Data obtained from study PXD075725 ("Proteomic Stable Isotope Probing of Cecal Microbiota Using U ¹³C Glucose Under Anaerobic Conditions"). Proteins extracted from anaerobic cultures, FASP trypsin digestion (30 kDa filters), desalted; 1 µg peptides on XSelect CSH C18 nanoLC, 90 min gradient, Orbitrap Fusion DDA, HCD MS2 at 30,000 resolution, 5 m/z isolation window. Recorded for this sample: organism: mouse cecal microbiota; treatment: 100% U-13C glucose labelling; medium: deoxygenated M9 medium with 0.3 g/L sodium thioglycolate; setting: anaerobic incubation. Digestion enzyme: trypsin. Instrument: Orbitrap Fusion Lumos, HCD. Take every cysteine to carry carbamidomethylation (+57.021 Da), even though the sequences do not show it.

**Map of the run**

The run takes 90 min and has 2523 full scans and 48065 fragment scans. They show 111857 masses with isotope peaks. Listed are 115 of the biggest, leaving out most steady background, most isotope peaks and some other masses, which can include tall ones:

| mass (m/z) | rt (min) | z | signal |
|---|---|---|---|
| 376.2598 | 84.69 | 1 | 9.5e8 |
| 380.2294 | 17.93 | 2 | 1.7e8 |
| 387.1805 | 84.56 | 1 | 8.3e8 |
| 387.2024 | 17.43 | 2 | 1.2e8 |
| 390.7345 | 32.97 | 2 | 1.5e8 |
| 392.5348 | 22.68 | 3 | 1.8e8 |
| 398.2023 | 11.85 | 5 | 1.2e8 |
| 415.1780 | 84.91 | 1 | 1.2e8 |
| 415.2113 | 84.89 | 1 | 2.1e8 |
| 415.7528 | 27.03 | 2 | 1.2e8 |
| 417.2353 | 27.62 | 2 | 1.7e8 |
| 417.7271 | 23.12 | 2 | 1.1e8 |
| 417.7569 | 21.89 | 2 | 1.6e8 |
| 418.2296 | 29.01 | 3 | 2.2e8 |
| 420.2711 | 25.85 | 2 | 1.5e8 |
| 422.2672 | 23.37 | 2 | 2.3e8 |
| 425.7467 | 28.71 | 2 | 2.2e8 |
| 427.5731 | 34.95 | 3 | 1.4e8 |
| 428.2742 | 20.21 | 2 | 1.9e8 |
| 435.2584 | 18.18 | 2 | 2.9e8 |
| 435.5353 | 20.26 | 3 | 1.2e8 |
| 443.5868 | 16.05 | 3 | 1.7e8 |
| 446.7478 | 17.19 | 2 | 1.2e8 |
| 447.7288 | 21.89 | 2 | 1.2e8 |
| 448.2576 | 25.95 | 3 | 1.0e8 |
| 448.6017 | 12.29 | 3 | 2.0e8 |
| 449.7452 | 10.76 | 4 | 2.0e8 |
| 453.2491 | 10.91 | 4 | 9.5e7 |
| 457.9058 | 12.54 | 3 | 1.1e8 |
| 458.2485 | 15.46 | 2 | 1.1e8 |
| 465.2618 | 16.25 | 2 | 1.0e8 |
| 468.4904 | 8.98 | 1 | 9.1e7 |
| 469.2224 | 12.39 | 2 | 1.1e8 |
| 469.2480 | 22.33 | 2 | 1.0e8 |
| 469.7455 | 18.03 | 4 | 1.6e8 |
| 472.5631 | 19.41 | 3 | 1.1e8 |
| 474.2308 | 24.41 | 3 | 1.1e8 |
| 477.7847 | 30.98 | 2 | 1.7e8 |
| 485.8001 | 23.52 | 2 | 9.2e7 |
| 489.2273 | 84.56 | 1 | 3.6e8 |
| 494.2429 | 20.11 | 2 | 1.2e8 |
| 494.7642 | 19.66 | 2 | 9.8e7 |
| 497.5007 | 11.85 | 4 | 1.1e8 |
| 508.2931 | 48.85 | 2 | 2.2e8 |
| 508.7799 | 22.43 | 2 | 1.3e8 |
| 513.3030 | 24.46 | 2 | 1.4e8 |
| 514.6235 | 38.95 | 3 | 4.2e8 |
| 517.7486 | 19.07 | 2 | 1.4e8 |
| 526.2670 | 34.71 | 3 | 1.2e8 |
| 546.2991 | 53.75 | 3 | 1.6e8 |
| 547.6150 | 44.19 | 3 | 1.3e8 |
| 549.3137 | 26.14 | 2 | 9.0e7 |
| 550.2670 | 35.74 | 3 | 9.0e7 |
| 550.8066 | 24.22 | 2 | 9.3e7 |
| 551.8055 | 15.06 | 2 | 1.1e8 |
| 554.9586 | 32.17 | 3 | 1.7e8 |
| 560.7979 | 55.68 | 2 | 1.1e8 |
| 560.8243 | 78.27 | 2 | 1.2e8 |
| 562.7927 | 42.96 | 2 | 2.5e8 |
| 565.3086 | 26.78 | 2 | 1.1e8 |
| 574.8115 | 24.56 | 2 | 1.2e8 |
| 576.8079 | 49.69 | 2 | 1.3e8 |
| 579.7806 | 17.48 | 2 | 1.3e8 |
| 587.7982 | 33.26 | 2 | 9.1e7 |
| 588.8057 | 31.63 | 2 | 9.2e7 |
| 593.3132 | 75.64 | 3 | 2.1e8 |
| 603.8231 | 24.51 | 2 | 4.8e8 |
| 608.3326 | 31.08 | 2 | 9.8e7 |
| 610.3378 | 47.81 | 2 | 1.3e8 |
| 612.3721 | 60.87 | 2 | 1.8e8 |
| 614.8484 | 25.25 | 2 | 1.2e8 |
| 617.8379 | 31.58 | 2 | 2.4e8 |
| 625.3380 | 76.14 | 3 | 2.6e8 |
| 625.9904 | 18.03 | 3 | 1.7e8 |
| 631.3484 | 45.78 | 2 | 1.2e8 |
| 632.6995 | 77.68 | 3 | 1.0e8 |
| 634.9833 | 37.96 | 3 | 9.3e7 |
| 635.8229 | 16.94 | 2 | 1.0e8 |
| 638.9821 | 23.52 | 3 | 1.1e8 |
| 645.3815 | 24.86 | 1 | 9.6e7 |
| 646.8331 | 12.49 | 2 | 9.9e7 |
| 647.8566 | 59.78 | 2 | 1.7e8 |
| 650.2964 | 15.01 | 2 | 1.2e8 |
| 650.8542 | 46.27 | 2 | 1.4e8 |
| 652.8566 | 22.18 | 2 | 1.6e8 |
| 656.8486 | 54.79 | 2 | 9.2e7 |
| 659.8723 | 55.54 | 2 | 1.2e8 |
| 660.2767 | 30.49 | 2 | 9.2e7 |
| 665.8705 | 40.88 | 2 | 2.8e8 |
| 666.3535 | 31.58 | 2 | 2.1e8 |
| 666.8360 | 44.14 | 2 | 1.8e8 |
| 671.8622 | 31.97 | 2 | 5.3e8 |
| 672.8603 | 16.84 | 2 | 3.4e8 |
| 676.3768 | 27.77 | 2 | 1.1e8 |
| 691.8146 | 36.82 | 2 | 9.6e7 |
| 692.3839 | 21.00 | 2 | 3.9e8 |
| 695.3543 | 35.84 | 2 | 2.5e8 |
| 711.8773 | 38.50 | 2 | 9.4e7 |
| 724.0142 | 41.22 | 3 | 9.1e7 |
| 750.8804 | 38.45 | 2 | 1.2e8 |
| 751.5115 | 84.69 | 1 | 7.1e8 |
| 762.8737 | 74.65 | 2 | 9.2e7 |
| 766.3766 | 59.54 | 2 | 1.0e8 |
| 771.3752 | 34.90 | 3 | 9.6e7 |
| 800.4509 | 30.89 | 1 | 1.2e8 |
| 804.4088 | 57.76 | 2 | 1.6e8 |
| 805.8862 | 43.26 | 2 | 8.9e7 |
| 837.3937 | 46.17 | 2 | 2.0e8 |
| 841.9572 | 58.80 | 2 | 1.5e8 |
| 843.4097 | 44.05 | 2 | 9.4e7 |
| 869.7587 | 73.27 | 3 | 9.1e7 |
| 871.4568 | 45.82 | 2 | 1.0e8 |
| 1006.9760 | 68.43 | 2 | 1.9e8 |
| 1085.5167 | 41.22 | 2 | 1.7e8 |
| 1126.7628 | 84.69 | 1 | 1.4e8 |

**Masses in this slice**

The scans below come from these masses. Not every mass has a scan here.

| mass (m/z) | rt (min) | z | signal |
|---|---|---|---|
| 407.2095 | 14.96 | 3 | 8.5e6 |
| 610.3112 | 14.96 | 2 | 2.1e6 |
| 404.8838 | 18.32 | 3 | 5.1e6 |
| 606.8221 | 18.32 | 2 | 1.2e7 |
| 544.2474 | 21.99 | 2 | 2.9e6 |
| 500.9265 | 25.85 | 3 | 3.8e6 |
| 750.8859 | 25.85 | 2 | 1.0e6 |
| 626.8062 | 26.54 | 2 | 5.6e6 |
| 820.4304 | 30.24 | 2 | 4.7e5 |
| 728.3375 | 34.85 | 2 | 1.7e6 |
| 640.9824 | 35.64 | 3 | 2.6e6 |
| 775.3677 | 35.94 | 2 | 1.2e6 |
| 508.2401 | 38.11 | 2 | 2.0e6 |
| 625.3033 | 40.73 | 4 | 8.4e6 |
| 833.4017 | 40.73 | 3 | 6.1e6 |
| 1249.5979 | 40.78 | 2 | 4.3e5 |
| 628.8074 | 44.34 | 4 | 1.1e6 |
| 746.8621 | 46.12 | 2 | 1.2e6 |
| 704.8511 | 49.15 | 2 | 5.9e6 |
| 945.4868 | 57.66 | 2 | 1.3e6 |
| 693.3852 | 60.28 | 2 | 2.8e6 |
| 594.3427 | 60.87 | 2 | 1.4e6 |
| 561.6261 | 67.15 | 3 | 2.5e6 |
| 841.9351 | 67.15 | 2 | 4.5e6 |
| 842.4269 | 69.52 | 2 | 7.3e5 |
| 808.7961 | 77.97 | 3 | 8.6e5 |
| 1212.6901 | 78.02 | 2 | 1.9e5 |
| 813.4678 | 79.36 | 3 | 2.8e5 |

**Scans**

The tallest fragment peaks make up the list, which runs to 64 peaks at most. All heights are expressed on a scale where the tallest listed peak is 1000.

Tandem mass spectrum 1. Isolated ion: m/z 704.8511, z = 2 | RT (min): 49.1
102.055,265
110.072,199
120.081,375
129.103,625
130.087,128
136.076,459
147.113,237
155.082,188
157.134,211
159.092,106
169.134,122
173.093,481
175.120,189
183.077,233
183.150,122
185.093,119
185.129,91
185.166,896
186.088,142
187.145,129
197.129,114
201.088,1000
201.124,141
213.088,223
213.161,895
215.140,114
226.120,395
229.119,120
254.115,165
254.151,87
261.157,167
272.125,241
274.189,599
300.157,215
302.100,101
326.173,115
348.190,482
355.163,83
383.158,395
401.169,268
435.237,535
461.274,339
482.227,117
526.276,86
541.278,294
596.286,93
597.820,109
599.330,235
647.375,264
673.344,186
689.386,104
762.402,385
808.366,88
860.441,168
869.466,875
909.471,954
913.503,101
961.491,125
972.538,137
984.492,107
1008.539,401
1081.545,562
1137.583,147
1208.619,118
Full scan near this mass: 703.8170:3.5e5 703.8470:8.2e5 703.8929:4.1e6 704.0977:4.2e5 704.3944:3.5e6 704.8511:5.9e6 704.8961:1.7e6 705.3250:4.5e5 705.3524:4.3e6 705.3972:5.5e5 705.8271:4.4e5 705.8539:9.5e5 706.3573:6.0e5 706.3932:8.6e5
Marked peaks: 102.055 [a1], 120.081 [imm. F], 129.103 [y1-H2O], 130.087 [y1-NH3], 147.113 [y1], 173.093 [a2], 183.077 [b2-H2O], 201.088 [b2], 201.124 [int. LS], 229.119 [int. EV], 254.115 [b3-H2O], 261.157 [y2], 272.125 [b3], 300.157 [int. AEV], 348.190 [y3], 383.158 [b4-H2O], 401.169 [b4], 461.274 [y4], 482.227 [b5-H2O], 647.375 [y6], 762.402 [y7], 909.471 [y8], 1008.539 [y9], 1137.583 [y10], 1208.619 [y11]
Peptide matches:
  EAAEVFDSVLSNK (firm)
Further peaks fit a co-eluting peptide: VILPDPVFHDVR (2+), giving 175.120 [y1], 213.161 [b2], 274.189 [y2], 526.276 [y4], 673.344 [y5], 869.466 [y7], 984.492 [y8], 1081.545 [y9]

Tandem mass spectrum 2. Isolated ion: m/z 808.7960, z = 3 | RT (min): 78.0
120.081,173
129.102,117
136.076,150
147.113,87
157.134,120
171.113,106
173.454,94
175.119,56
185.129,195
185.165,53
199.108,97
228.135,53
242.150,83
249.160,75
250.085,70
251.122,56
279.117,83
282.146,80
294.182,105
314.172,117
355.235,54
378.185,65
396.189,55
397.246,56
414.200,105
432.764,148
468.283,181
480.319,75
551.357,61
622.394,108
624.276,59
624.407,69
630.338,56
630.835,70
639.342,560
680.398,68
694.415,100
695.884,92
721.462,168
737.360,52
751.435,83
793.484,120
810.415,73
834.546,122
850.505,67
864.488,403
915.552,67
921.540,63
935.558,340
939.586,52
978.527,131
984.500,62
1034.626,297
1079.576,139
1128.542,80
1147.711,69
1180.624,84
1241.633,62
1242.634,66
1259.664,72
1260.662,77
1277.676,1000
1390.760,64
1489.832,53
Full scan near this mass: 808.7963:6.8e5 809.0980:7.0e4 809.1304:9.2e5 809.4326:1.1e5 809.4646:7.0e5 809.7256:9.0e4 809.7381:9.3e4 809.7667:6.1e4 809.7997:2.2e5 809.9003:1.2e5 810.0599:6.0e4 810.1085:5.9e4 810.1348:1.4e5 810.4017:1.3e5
Marked peaks: 120.081 [imm. F], 129.102 [y1-H2O], 147.113 [y1], 157.134 [a2], 171.113 [int. IG], 185.129 [b2], 199.108 [int. PT], 242.150 [int. VAA], 294.182 [y2], 314.172 [b3], 355.235 [int. LVAA], 414.200 [int. PTTN], 480.319 [int. PIGLV], 551.357 [int. PIGLVA], 630.338 [y12-H2O(2+)], 630.835 [y12-NH3(2+)], 639.342 [y12(2+)], 694.415 [b7], 695.884 [y13(2+)], 793.484 [b8], 864.488 [y8], 935.558 [b10], 978.527 [y9], 1034.626 [b11], 1079.576 [y10], 1147.711 [b12], 1180.624 [y11], 1259.664 [y12-H2O], 1260.662 [y12-H2O 13C], 1277.676 [y12], 1390.760 [y13], 1489.832 [y14]
Peptide matches:
  IAEPIGLVAAVIPTTNPTSTAIFK (firm)

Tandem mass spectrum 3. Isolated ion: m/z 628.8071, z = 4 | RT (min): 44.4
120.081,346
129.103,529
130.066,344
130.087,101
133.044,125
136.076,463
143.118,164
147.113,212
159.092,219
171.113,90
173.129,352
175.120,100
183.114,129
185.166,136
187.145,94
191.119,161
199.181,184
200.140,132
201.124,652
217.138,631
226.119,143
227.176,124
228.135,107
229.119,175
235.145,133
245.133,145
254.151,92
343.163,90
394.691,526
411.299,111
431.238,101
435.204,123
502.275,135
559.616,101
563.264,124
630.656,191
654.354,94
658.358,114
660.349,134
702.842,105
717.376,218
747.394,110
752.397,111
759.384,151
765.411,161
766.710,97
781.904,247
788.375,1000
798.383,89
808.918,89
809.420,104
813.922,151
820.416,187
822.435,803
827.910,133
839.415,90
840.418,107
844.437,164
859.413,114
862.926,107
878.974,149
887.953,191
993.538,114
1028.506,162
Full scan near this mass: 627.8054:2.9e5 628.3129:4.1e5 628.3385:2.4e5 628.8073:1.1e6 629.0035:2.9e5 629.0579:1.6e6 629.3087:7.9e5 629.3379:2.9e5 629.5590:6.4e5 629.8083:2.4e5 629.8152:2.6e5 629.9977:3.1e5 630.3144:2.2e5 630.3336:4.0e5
Marked peaks: 129.103 [y1-H2O], 130.087 [y1-NH3], 133.044 [imm. C(cam)], 147.113 [y1], 159.092 [imm. W], 201.124 [a2], 229.119 [b2], 394.691 [y7(2+)], 435.204 [y4], 563.264 [y5], 654.354 [b13(2+)], 747.394 [b14(2+)], 788.375 [y7], 859.413 [y8], 862.926 [b16(2+)]
Peptide matches:
  EVKD[+14.0157]ISGLTHGVGWCAPQQGACK (speculative)
  EVK[+14.0157]DISGLTHGVGWCAPQQGACK (speculative)

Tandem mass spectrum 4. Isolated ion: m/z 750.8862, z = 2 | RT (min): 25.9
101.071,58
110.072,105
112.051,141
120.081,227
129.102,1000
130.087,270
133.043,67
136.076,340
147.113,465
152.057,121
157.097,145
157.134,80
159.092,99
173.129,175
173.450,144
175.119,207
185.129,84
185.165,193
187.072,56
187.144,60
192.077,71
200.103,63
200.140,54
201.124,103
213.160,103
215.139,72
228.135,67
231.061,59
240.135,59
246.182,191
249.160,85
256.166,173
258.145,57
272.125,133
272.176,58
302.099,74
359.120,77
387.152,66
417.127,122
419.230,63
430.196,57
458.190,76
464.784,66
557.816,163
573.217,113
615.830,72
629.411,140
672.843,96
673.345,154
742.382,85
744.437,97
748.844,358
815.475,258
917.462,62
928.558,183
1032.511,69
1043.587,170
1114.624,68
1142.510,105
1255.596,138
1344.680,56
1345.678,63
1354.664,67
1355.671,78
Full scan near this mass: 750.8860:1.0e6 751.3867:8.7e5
Marked peaks: 129.102 [a2], 130.087 [y1-NH3], 147.113 [y1], 157.097 [b2], 157.134 [int. IA-CO], 185.129 [int. IA], 185.165 [int. LV-CO], 187.072 [int. DA], 200.140 [int. NL-CO], 213.160 [int. LV], 228.135 [int. NL], 231.061 [int. DD], 246.182 [y2], 272.125 [b3], 302.099 [int. DDA], 387.152 [b4], 417.127 [int. DDAD], 430.196 [a5], 458.190 [b5], 464.784 [y8(2+)], 557.816 [y10(2+)], 573.217 [b6], 629.411 [y5], 672.843 [y12(2+)], 673.345 [y12(2+) 13C], 742.382 [parent-NH3(2+)], 744.437 [y6], 815.475 [y7], 928.558 [y8], 1043.587 [y9], 1114.624 [y10], 1142.510 [b11], 1255.596 [b12], 1344.680 [y12], 1345.678 [y12 13C], 1354.664 [b13], 1355.671 [b13 13C]
Peptide matches:
  GVDDADIADRNLVK (firm)

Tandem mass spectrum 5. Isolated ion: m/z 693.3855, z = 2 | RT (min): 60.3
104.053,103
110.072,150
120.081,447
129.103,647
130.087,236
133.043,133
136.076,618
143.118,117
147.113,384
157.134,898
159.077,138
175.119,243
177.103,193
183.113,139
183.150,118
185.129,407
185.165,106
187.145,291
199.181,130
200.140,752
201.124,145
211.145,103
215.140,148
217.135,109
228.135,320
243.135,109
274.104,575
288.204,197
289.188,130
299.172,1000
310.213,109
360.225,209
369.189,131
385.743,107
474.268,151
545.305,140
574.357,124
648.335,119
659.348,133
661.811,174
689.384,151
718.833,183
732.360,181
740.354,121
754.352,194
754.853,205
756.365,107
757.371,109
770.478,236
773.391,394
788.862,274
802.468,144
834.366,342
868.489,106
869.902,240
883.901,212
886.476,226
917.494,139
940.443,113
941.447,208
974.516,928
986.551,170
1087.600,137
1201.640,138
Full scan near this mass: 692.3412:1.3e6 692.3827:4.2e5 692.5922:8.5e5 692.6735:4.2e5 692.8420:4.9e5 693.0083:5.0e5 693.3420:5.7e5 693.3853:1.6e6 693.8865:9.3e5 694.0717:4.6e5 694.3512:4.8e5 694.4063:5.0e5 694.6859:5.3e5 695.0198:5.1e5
Marked peaks: 129.103 [y1-H2O], 130.087 [y1-NH3], 147.113 [y1], 157.134 [a2], 185.129 [b2], 200.140 [y2-H2O], 201.124 [y2-NH3], 289.188 [y3], 299.172 [b3], 360.225 [y4], 574.357 [y6], 689.384 [y7], 802.468 [y8], 917.494 [y9], 974.516 [y10], 1087.600 [y11], 1201.640 [y12]
Peptide matches:
  AINIGDLDTLAAAK (firm)

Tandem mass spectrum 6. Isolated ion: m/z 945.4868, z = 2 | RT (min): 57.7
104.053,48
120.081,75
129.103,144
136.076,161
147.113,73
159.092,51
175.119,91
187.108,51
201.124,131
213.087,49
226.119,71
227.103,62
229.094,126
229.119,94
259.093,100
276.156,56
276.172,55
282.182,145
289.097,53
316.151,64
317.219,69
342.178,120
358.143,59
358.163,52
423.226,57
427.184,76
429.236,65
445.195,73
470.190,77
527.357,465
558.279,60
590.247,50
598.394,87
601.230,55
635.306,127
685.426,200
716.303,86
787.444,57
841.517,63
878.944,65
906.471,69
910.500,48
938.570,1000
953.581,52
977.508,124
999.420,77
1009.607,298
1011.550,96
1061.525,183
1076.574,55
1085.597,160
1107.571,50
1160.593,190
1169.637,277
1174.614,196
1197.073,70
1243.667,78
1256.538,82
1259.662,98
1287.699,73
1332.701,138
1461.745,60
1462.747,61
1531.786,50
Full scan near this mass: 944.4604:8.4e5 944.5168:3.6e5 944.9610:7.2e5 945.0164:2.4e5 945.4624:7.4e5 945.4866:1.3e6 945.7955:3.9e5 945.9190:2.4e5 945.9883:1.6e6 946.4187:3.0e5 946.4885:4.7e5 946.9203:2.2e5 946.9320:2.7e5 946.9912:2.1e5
Marked peaks: 129.103 [y1-H2O], 136.076 [imm. Y], 147.113 [y1], 187.108 [int. SV], 201.124 [b2], 226.119 [int. APG], 229.119 [int. VE], 259.093 [int. EE], 282.182 [b3-H2O], 316.151 [int. SVE], 317.219 [y3], 358.163 [int. VEE], 429.236 [b4], 445.195 [int. SVEE], 527.357 [y5], 558.279 [b5], 598.394 [y6], 685.426 [y7], 841.517 [y9], 938.570 [y10], 1009.607 [y11], 1169.637 [y12], 1332.701 [y13], 1461.745 [y14], 1462.747 [y14 13C]
Peptide matches:
  LSVEEYCAPGVSAPLGIK (firm)

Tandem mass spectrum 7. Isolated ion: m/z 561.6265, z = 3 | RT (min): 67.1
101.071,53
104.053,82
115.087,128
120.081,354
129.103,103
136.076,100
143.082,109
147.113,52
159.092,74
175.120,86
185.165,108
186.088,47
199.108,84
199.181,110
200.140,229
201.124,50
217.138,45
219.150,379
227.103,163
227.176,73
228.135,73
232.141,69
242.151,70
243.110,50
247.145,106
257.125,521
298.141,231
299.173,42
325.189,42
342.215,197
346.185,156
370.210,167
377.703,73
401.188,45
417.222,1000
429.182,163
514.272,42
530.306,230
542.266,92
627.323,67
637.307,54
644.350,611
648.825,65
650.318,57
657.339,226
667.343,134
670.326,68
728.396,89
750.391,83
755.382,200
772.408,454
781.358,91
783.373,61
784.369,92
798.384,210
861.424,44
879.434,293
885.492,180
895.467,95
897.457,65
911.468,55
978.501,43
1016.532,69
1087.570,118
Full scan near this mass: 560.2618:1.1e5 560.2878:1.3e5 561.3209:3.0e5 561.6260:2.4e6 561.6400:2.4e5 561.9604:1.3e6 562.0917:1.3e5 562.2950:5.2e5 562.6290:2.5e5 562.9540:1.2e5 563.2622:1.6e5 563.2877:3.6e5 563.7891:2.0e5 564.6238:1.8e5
Marked peaks: 101.071 [imm. Q], 104.053 [imm. M], 115.087 [a2], 143.082 [b2], 175.120 [y1], 186.088 [int. AN], 199.108 [int. PE-CO], 200.140 [int. NL-CO], 227.103 [int. PE], 228.135 [int. NL], 232.141 [y2], 242.151 [int. IQ], 243.110 [int. QN], 257.125 [b3], 298.141 [int. PEA], 299.173 [int. ANL], 325.189 [int. NLP], 342.215 [a4], 346.185 [y3], 370.210 [b4], 417.222 [y4], 429.182 [int. PEAM], 514.272 [y14(3+)], 530.306 [y5], 542.266 [int. PEAMI], 627.323 [y6-NH3], 644.350 [y6], 648.825 [y12-NH3(2+)], 650.318 [b7-NH3], 657.339 [y12(2+)], 667.343 [b7], 670.326 [int. PEAMIQ], 755.382 [y7-NH3], 772.408 [y7], 781.358 [b8-NH3], 798.384 [b8], 885.492 [y8], 911.468 [b9], 1016.532 [y9], 1087.570 [y10]
Peptide matches:
  AANLPEAMIQNIANGR (firm)

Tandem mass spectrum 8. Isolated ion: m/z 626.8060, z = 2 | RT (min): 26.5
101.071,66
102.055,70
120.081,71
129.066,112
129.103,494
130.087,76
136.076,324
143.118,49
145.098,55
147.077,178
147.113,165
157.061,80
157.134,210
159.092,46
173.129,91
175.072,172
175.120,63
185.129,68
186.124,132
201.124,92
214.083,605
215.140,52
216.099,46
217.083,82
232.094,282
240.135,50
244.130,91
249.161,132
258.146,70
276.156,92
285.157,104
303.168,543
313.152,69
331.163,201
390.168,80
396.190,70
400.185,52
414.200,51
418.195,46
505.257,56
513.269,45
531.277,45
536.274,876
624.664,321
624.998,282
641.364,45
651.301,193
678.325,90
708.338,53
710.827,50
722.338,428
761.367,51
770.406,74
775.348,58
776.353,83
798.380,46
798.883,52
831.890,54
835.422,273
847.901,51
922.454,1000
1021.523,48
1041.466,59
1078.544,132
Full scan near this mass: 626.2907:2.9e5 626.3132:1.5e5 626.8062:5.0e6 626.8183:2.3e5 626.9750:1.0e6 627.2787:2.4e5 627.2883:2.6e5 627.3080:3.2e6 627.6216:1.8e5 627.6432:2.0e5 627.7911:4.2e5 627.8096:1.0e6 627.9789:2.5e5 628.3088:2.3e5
Marked peaks: 102.055 [imm. E], 129.103 [y1-H2O], 130.087 [y1-NH3], 136.076 [imm. Y], 147.077 [a2], 147.113 [y1], 157.061 [b2-H2O], 157.134 [int. LA-CO], 173.129 [int. SL-CO], 175.072 [b2], 185.129 [int. LA], 201.124 [int. SL], 214.083 [b3-H2O], 232.094 [b3], 244.130 [int. SGV], 258.146 [y2-H2O], 276.156 [y2], 303.168 [a4], 313.152 [b4-H2O], 331.163 [b4], 390.168 [int. PYE], 400.185 [b5-H2O], 418.195 [b5], 513.269 [b6-H2O], 531.277 [b6], 536.274 [y4], 651.301 [y5], 722.338 [y6], 835.422 [y7], 922.454 [y8], 1021.523 [y9], 1078.544 [y10]
Peptide matches:
  SSGVSLADPYEK (firm)

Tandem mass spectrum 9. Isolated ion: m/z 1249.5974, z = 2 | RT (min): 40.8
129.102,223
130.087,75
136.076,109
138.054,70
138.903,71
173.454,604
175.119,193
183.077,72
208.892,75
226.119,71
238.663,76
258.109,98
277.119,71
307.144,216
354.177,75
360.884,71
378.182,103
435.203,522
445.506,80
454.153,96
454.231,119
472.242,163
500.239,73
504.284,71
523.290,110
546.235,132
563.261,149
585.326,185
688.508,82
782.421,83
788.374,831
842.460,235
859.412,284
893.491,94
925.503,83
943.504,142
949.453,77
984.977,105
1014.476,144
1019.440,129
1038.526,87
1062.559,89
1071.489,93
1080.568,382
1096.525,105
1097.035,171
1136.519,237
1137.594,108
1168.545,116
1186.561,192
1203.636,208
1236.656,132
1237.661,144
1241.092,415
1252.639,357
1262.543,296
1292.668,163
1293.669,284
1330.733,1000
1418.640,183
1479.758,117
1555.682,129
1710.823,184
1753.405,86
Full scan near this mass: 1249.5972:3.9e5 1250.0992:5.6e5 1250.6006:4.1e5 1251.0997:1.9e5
Marked peaks: 129.102 [y1-H2O], 130.087 [y1-NH3], 226.119 [int. PQ], 307.144 [y2], 354.177 [int. PQQ], 378.182 [y3], 435.203 [y4], 454.231 [b4-H2O], 472.242 [b4], 546.235 [y5-NH3], 563.261 [y5], 585.326 [b5], 788.374 [y7], 842.460 [b8], 859.412 [y8], 925.503 [b9-H2O], 943.504 [b9], 1019.440 [y9], 1062.559 [b10-H2O], 1071.489 [y20(2+)], 1080.568 [b10], 1096.525 [b21(2+)], 1097.035 [b21(2+) 13C], 1137.594 [b11], 1236.656 [b12], 1237.661 [b12 13C], 1241.092 [parent-NH3(2+)], 1262.543 [y11], 1293.669 [b13], 1418.640 [y13], 1479.758 [b14], 1555.682 [y14], 1710.823 [b16]
Peptide matches:
  EVKDISGLTHGVGWCAPQQGACK (firm)

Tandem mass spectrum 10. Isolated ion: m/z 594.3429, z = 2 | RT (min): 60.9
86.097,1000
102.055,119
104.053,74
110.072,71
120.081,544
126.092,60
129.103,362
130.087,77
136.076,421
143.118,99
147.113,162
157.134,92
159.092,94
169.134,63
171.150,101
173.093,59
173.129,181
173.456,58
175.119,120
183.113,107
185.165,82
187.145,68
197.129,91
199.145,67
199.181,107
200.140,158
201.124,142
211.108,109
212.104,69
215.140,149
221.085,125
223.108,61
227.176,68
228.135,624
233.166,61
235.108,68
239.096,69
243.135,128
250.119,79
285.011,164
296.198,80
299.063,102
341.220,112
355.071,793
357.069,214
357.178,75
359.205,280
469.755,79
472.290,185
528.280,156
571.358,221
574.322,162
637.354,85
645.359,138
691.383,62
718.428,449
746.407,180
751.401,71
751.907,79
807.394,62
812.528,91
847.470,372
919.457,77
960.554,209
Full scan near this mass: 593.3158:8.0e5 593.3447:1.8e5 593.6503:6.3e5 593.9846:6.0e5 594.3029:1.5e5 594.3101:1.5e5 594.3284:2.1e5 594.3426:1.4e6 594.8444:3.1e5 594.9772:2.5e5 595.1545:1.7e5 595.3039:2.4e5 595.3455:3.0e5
Marked peaks: 86.097 [imm. L/I], 102.055 [imm. E], 120.081 [imm. F], 175.119 [y1], 200.140 [a2], 211.108 [b2-NH3], 215.140 [int. IE-CO], 228.135 [b2], 243.135 [int. IE], 341.220 [b3], 357.178 [int. NIE], 359.205 [y3], 472.290 [y4], 571.358 [y5], 718.428 [y6], 847.470 [y7], 960.554 [y8]
Peptide matches:
  INIEFVIPSR (firm)
Further peaks fit a co-eluting peptide: NSKEFLEALTAGAGLEK (3+), giving 147.113 [y1], 574.322 [y6], 645.359 [y7], 746.407 [y8], 919.457 [b8]

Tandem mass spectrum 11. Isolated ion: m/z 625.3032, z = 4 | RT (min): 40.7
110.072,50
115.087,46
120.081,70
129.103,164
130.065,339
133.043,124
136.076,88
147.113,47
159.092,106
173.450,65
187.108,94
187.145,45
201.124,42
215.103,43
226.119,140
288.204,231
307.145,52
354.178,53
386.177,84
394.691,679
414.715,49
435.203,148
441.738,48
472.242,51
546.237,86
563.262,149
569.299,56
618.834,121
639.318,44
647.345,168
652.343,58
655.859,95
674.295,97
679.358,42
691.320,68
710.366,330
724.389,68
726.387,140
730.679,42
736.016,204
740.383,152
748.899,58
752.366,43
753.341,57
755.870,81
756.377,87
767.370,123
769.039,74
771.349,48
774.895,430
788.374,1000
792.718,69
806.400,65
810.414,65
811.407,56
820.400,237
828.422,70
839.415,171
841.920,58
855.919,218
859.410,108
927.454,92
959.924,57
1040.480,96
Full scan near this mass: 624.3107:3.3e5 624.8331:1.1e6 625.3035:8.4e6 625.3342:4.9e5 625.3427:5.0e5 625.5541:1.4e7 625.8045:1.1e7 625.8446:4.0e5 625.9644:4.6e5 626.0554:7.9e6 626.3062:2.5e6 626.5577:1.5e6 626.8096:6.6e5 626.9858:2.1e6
Same neutral mass as scan 9, in a different charge state and at about the same time. Shared peaks include that scan's b4, y2, y4, y5, y7 and y8.
Marked peaks: 110.072 [imm. H], 129.103 [y1-H2O], 133.043 [imm. C(cam)], 147.113 [y1], 159.092 [imm. W], 201.124 [a2], 226.119 [int. PQ], 307.145 [y2], 354.178 [int. PQQ], 386.177 [y7-NH3(2+)], 394.691 [y7(2+)], 435.203 [y4], 472.242 [b4], 546.237 [y5-NH3], 563.262 [y5], 569.299 [b11(2+)], 618.834 [b12(2+)], 647.345 [b13(2+)], 674.295 [y6-NH3], 691.320 [y6], 740.383 [b14(2+)], 771.349 [y7-NH3], 788.374 [y7], 820.400 [b15(2+)], 855.919 [b16(2+)], 859.410 [y8]
Peptide matches:
  EVKDISGLTHGVGWCAPQQGACK (firm)

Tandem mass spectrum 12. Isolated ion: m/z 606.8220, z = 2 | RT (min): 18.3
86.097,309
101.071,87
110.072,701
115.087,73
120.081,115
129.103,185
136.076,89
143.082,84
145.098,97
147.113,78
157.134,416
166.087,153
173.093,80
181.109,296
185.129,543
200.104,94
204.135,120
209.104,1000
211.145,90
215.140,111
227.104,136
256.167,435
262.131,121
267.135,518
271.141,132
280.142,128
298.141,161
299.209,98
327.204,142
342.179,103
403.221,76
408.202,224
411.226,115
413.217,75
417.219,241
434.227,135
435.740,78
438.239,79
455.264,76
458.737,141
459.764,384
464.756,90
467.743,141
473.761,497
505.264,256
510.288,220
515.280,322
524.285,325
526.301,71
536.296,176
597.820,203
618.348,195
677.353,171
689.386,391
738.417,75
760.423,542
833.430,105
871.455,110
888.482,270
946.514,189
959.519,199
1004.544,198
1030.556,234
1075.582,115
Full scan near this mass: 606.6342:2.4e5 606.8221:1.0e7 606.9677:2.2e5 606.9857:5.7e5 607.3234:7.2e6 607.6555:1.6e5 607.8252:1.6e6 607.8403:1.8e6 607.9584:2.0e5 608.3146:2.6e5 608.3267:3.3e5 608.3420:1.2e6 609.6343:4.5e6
Marked peaks: 86.097 [imm. L/I], 101.071 [imm. Q], 110.072 [imm. H], 115.087 [int. AA-CO], 120.081 [imm. F], 143.082 [int. AA], 157.134 [int. AL-CO], 166.087 [y1], 181.109 [a2], 185.129 [int. AL], 200.104 [int. AQ], 209.104 [b2], 215.140 [int. LT], 227.104 [int. PE], 262.131 [b3-H2O], 267.135 [y2], 271.141 [int. AAQ], 280.142 [b3], 298.141 [int. PEA], 408.202 [b4], 411.226 [int. PEAL], 417.219 [b8(2+)], 464.756 [b9-H2O(2+)], 473.761 [b9(2+)], 515.280 [b10-H2O(2+)], 524.285 [b10(2+)], 536.296 [b5], 597.820 [parent-H2O(2+)], 677.353 [y6], 833.430 [b8], 946.514 [b9], 1004.544 [y9], 1075.582 [y10]
Peptide matches:
  HAAQKPEALTF (firm)

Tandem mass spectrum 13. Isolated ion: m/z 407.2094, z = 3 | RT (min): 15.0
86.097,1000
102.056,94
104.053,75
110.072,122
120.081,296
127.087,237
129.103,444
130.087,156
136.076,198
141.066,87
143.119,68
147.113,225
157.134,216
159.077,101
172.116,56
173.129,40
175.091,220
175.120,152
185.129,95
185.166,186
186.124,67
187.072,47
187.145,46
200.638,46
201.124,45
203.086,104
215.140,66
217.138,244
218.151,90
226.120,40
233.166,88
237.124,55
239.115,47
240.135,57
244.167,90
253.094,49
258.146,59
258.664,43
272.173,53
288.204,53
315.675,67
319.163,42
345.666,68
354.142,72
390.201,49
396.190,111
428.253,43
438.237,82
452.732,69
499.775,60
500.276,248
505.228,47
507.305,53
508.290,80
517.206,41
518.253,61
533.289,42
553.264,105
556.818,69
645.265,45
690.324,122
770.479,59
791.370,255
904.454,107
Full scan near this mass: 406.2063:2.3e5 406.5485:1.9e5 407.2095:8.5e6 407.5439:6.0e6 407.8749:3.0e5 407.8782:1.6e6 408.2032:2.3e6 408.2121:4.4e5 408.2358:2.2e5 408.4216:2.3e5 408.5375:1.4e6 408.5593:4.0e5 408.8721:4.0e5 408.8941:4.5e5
Marked peaks: 86.097 [imm. L/I], 104.053 [imm. M], 110.072 [imm. H], 129.103 [y1-H2O], 130.087 [y1-NH3], 136.076 [imm. Y], 147.113 [y1], 157.134 [a2], 175.091 [int. AM-CO], 185.129 [b2], 187.145 [int. IT-CO], 203.086 [int. AM], 215.140 [int. IT], 239.115 [int. TH], 253.094 [int. HD], 258.146 [y2-NH3], 345.666 [y5(2+)], 354.142 [int. THD], 396.190 [y6(2+)], 438.237 [y3], 452.732 [y7(2+)], 517.206 [int. THDY], 518.253 [y8(2+)], 553.264 [y4], 690.324 [y5], 791.370 [y6], 904.454 [y7]
Peptide matches:
  IAMITHDYQK (firm)

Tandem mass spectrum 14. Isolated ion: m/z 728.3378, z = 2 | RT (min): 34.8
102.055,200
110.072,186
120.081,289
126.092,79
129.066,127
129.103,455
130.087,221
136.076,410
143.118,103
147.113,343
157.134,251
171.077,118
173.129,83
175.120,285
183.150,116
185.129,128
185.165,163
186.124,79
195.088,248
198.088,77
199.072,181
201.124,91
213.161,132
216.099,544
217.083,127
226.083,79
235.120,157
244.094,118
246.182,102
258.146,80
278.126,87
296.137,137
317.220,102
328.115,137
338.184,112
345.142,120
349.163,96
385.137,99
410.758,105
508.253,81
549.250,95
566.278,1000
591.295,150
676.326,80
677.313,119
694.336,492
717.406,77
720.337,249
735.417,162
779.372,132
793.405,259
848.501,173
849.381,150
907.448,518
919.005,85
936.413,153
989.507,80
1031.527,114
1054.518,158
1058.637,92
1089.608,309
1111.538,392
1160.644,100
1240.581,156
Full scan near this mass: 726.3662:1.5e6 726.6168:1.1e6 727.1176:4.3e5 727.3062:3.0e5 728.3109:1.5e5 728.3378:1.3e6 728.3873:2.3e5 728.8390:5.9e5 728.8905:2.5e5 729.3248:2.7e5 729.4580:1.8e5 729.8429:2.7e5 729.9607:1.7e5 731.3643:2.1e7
Marked peaks: 102.055 [imm. E], 120.081 [imm. F], 136.076 [imm. Y], 175.120 [y1], 198.088 [b2-H2O], 199.072 [b2-NH3], 216.099 [b2], 226.083 [int. NE-H2O], 244.094 [int. NE], 328.115 [b3-NH3], 338.184 [y2], 345.142 [b3], 385.137 [b4-NH3], 549.250 [y4-NH3], 566.278 [y4], 677.313 [y5-NH3], 694.336 [y5], 793.405 [y6], 907.448 [y7], 1054.518 [y8], 1111.538 [y9], 1240.581 [y10]
Peptide matches:
  TNEGFNVQPMYR (firm)

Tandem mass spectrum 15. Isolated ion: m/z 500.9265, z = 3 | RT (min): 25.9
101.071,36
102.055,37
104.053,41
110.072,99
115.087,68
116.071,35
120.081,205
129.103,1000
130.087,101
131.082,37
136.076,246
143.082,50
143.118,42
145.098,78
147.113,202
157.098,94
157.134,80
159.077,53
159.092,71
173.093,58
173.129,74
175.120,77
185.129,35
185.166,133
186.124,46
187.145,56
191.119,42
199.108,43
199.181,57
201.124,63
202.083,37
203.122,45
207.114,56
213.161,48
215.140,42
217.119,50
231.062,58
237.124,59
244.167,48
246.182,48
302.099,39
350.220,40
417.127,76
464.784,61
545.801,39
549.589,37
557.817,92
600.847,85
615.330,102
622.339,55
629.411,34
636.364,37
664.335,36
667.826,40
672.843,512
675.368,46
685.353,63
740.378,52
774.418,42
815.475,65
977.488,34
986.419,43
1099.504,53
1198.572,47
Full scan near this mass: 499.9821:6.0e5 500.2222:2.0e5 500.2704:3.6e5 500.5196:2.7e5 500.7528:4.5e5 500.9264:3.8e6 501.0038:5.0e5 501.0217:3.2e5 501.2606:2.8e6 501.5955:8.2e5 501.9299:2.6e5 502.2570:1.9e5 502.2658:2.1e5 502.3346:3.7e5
The same neutral mass as scan 4, at another charge and at about the same time. Shared peaks include scan 4's b2, y1, y2, y5, y7, y8(2+), y10(2+) and y12(2+).
Marked peaks: 129.103 [a2], 130.087 [y1-NH3], 147.113 [y1], 157.098 [b2], 157.134 [int. IA-CO], 185.129 [int. IA], 185.166 [int. LV-CO], 213.161 [int. LV], 231.062 [int. DD], 246.182 [y2], 302.099 [int. DDA], 417.127 [int. DDAD], 464.784 [y8(2+)], 557.817 [y10(2+)], 615.330 [y11(2+)], 629.411 [y5], 664.335 [y12-NH3(2+)], 672.843 [y12(2+)], 815.475 [y7]
Peptide matches:
  GVDDADIADRNLVK (firm)

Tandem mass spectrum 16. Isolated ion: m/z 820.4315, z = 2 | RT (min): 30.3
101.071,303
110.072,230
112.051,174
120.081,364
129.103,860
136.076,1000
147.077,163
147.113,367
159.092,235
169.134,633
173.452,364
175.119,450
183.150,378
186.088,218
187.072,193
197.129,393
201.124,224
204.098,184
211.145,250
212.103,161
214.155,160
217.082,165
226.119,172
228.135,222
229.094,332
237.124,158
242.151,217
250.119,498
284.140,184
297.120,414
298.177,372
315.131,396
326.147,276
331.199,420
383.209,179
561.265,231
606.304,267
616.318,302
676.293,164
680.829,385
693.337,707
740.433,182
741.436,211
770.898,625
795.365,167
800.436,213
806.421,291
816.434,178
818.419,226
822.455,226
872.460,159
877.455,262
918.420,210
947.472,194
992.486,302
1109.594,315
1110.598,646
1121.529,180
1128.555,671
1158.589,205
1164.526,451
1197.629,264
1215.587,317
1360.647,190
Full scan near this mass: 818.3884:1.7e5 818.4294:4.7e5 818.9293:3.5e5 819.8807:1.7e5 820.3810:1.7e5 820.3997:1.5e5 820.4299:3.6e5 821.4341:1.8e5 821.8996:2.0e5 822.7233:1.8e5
Marked peaks: 101.071 [imm. Q], 159.092 [imm. W], 169.134 [a2], 175.119 [y1], 197.129 [b2], 383.209 [b3], 770.898 [y13(2+)], 800.436 [y7], 1158.589 [y10]
Peptide matches:
  VPWVDDKGQVQVNR (good)

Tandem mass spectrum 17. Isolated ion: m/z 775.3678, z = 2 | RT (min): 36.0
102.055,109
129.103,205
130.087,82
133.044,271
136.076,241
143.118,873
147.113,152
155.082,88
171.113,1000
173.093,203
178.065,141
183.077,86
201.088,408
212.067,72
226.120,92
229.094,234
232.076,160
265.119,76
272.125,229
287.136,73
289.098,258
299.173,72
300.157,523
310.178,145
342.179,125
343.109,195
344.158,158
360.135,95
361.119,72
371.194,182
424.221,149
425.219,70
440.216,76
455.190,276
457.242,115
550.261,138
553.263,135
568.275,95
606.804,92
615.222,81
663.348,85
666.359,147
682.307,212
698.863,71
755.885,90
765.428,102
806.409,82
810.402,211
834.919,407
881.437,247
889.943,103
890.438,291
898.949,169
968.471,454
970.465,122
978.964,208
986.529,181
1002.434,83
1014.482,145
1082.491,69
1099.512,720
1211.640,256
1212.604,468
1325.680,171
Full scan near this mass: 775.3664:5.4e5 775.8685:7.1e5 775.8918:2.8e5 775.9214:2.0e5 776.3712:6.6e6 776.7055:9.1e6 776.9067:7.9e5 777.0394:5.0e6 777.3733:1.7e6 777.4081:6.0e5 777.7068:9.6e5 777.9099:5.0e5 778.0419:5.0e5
Marked peaks: 102.055 [imm. E], 136.076 [imm. Y], 265.119 [a2], 425.219 [y3], 666.359 [y6], 765.428 [y7]
Peptide matches:
  YETNNYVAGISYR (good)

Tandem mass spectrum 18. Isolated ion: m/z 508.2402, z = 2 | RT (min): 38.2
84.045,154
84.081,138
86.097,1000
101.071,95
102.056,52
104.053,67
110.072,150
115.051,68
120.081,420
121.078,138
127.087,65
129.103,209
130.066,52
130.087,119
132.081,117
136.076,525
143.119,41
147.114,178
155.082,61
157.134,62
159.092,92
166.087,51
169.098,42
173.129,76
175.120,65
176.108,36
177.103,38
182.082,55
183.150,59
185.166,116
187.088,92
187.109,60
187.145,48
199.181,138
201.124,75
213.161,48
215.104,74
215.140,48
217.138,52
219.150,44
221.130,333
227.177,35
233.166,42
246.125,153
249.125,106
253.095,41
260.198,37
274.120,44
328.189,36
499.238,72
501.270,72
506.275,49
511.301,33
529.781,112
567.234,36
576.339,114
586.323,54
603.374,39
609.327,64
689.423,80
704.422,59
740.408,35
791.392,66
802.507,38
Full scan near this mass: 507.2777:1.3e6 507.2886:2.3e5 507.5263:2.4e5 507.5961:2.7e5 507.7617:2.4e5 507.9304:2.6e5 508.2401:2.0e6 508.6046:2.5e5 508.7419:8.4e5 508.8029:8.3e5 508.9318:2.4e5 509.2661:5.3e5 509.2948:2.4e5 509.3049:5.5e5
Marked peaks: 84.045 [imm. Q-NH3], 84.081 [imm. K-NH3], 86.097 [imm. L/I], 101.071 [a1], 120.081 [imm. F], 129.103 [y1-H2O], 130.087 [y1-NH3], 136.076 [imm. Y], 147.114 [y1], 260.198 [y2], 499.238 [parent-H2O(2+)], 609.327 [y5]
Peptide matches:
  QDYSDFLK (good)

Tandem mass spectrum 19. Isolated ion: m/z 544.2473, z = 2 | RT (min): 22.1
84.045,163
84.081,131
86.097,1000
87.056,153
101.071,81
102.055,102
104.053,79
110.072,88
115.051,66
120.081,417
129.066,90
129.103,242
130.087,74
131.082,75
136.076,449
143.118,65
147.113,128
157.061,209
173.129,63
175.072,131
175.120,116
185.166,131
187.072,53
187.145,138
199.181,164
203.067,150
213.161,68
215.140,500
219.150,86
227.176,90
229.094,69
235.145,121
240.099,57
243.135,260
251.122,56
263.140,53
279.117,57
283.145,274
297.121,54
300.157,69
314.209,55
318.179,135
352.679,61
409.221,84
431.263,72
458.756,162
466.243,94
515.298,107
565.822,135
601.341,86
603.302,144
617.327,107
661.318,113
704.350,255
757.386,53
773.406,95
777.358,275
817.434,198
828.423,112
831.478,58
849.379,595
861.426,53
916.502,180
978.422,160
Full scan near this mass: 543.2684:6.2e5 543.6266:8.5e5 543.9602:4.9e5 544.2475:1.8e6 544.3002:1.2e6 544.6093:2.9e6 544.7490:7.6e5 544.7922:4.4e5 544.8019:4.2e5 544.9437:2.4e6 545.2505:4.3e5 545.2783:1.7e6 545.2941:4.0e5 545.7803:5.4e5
Marked peaks: 84.045 [imm. E-H2O], 86.097 [imm. L/I], 102.055 [imm. E], 120.081 [imm. F], 136.076 [imm. Y], 175.120 [y1], 283.145 [a2], 300.157 [y5-H2O(2+)], 617.327 [y5], 777.358 [y6]
Peptide matches:
  FYCEEIAR (fair)

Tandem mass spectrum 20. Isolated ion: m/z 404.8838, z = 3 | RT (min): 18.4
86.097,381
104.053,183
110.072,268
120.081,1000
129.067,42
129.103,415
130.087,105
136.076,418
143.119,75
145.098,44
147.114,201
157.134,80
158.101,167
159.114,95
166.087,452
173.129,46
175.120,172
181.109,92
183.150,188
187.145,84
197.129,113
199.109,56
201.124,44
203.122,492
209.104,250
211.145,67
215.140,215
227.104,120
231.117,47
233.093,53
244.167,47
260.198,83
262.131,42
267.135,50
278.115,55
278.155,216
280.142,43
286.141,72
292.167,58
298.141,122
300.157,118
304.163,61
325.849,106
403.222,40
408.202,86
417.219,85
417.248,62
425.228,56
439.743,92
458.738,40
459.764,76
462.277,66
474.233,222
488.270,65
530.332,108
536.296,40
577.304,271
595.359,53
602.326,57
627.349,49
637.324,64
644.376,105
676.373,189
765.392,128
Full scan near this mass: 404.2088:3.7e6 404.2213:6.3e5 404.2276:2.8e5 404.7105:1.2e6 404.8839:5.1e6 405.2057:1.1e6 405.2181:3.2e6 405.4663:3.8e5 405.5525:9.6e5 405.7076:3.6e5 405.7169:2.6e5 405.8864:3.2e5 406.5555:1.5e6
The same neutral mass as scan 12, at another charge and at about the same time. The peaks in common include scan 12's b2, b3, b4, b5, b8(2+), y1 and y2.
Marked peaks: 86.097 [imm. L/I], 110.072 [imm. H], 120.081 [imm. F], 166.087 [y1], 181.109 [a2], 209.104 [b2], 262.131 [b3-H2O], 267.135 [y2], 280.142 [b3], 298.141 [int. PEA], 408.202 [b4], 417.219 [b8(2+)], 536.296 [b5]
Peptide matches:
  HAAQKPEALTF (firm)

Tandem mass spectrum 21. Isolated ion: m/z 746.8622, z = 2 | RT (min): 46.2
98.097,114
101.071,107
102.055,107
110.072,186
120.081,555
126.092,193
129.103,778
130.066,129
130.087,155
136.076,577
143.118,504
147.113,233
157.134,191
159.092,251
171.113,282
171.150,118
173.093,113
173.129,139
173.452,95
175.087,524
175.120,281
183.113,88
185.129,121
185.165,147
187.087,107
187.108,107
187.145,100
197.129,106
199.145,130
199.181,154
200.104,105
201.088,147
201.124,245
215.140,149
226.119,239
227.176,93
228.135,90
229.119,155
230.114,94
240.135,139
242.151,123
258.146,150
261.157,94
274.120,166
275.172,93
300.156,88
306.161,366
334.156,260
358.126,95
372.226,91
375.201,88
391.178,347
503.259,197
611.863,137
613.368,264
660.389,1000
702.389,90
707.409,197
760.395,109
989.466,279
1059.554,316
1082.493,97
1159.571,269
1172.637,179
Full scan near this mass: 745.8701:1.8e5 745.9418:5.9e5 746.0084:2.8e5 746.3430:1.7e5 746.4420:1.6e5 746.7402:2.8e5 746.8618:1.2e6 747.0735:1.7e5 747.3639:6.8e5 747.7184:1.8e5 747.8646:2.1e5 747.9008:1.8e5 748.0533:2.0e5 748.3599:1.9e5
Marked peaks: 120.081 [imm. F], 159.092 [imm. W], 228.135 [int. GLG], 240.135 [int. GTV-H2O], 258.146 [int. GTV], 261.157 [y2], 306.161 [a2], 334.156 [b2], 375.201 [y3], 391.178 [b3], 503.259 [y5], 760.395 [y8], 989.466 [y11], 1159.571 [y13]
Peptide matches:
  FWGLGGDGTVGANKN (firm)

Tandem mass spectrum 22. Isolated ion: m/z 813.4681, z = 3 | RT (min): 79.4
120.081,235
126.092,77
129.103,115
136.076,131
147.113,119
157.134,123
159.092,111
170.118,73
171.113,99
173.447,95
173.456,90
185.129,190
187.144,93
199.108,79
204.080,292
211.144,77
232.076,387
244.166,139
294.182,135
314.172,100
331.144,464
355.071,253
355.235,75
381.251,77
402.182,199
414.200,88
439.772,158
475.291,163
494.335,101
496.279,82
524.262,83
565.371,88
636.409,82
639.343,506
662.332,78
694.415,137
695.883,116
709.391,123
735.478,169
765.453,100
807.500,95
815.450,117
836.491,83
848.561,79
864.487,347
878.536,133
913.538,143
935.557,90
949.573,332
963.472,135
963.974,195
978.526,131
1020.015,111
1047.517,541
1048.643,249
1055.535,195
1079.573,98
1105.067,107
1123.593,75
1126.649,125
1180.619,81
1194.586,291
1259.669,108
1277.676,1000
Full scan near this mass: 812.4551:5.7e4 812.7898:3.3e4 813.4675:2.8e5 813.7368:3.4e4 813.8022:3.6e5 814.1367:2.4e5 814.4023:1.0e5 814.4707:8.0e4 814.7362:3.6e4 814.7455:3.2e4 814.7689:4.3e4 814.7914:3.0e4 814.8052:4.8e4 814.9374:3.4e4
Marked peaks: -
Peptide matches: unassigned

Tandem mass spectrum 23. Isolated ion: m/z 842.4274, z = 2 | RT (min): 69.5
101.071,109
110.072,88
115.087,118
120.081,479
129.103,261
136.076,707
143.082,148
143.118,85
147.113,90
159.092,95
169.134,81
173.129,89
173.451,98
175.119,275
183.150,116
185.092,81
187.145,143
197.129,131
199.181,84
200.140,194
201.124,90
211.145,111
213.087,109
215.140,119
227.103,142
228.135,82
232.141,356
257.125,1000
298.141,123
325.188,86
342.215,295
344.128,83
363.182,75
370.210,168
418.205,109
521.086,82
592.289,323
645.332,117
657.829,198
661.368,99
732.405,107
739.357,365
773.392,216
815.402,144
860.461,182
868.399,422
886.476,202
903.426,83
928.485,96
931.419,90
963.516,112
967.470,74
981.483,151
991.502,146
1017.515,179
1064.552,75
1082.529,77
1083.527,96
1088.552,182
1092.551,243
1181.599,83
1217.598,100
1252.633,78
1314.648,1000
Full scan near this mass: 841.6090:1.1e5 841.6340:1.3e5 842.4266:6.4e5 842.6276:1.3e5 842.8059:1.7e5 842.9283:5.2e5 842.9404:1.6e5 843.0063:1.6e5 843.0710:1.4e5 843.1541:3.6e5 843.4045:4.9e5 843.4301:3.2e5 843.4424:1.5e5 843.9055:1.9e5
Compared with scan 7, the neutral mass is about 0.98 Da heavier. The peaks in common include that scan's b2, b3, b4, y1 and y2. Moved by the same mass: scan 7's y4 to 418.205, y6 to 645.332, y7 to 773.392, y8 to 886.476, y9 to 1017.515.
Marked peaks: 101.071 [imm. Q], 115.087 [a2], 143.082 [b2], 175.119 [y1], 232.141 [y2], 257.125 [b3], 298.141 [int. PEA], 325.188 [int. NLP], 342.215 [a4], 370.210 [b4], 418.205 [y4], 645.332 [y6], 657.829 [y12(2+)], 773.392 [y7], 886.476 [y8], 1017.515 [y9], 1088.552 [y10], 1217.598 [y11], 1314.648 [y12]
Peptide matches:
  AANLPEAMIQNIAN[+0.9840]GR (firm)

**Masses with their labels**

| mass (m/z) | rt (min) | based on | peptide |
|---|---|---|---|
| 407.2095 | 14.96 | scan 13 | IAMITHDYQK |
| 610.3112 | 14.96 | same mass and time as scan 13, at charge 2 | IAMITHDYQK |
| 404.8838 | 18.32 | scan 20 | HAAQKPEALTF |
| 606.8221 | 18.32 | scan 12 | HAAQKPEALTF |
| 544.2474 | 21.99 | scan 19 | FYCEEIAR (uncertain) |
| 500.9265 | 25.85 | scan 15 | GVDDADIADRNLVK |
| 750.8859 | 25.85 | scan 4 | GVDDADIADRNLVK |
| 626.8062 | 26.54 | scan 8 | SSGVSLADPYEK |
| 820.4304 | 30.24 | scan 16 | VPWVDDKGQVQVNR |
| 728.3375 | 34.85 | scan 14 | TNEGFNVQPMYR |
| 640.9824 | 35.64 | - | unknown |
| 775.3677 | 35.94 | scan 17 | YETNNYVAGISYR |
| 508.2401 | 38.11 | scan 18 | QDYSDFLK |
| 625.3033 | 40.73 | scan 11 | EVKDISGLTHGVGWCAPQQGACK |
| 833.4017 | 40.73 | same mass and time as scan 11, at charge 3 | EVKDISGLTHGVGWCAPQQGACK |
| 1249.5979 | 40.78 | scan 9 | EVKDISGLTHGVGWCAPQQGACK |
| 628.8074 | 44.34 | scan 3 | EVKD[+14.0157]ISGLTHGVGWCAPQQGACK (only a guess) |
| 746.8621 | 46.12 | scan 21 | FWGLGGDGTVGANKN |
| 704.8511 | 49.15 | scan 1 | EAAEVFDSVLSNK |
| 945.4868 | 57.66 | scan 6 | LSVEEYCAPGVSAPLGIK |
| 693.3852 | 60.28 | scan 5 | AINIGDLDTLAAAK |
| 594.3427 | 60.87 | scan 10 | INIEFVIPSR |
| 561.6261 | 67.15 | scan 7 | AANLPEAMIQNIANGR |
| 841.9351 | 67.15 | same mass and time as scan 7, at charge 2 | AANLPEAMIQNIANGR |
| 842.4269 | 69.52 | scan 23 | AANLPEAMIQNIAN[+0.9840]GR |
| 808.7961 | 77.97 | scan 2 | IAEPIGLVAAVIPTTNPTSTAIFK |
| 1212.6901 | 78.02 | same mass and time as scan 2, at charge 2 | IAEPIGLVAAVIPTTNPTSTAIFK |
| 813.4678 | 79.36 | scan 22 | unknown |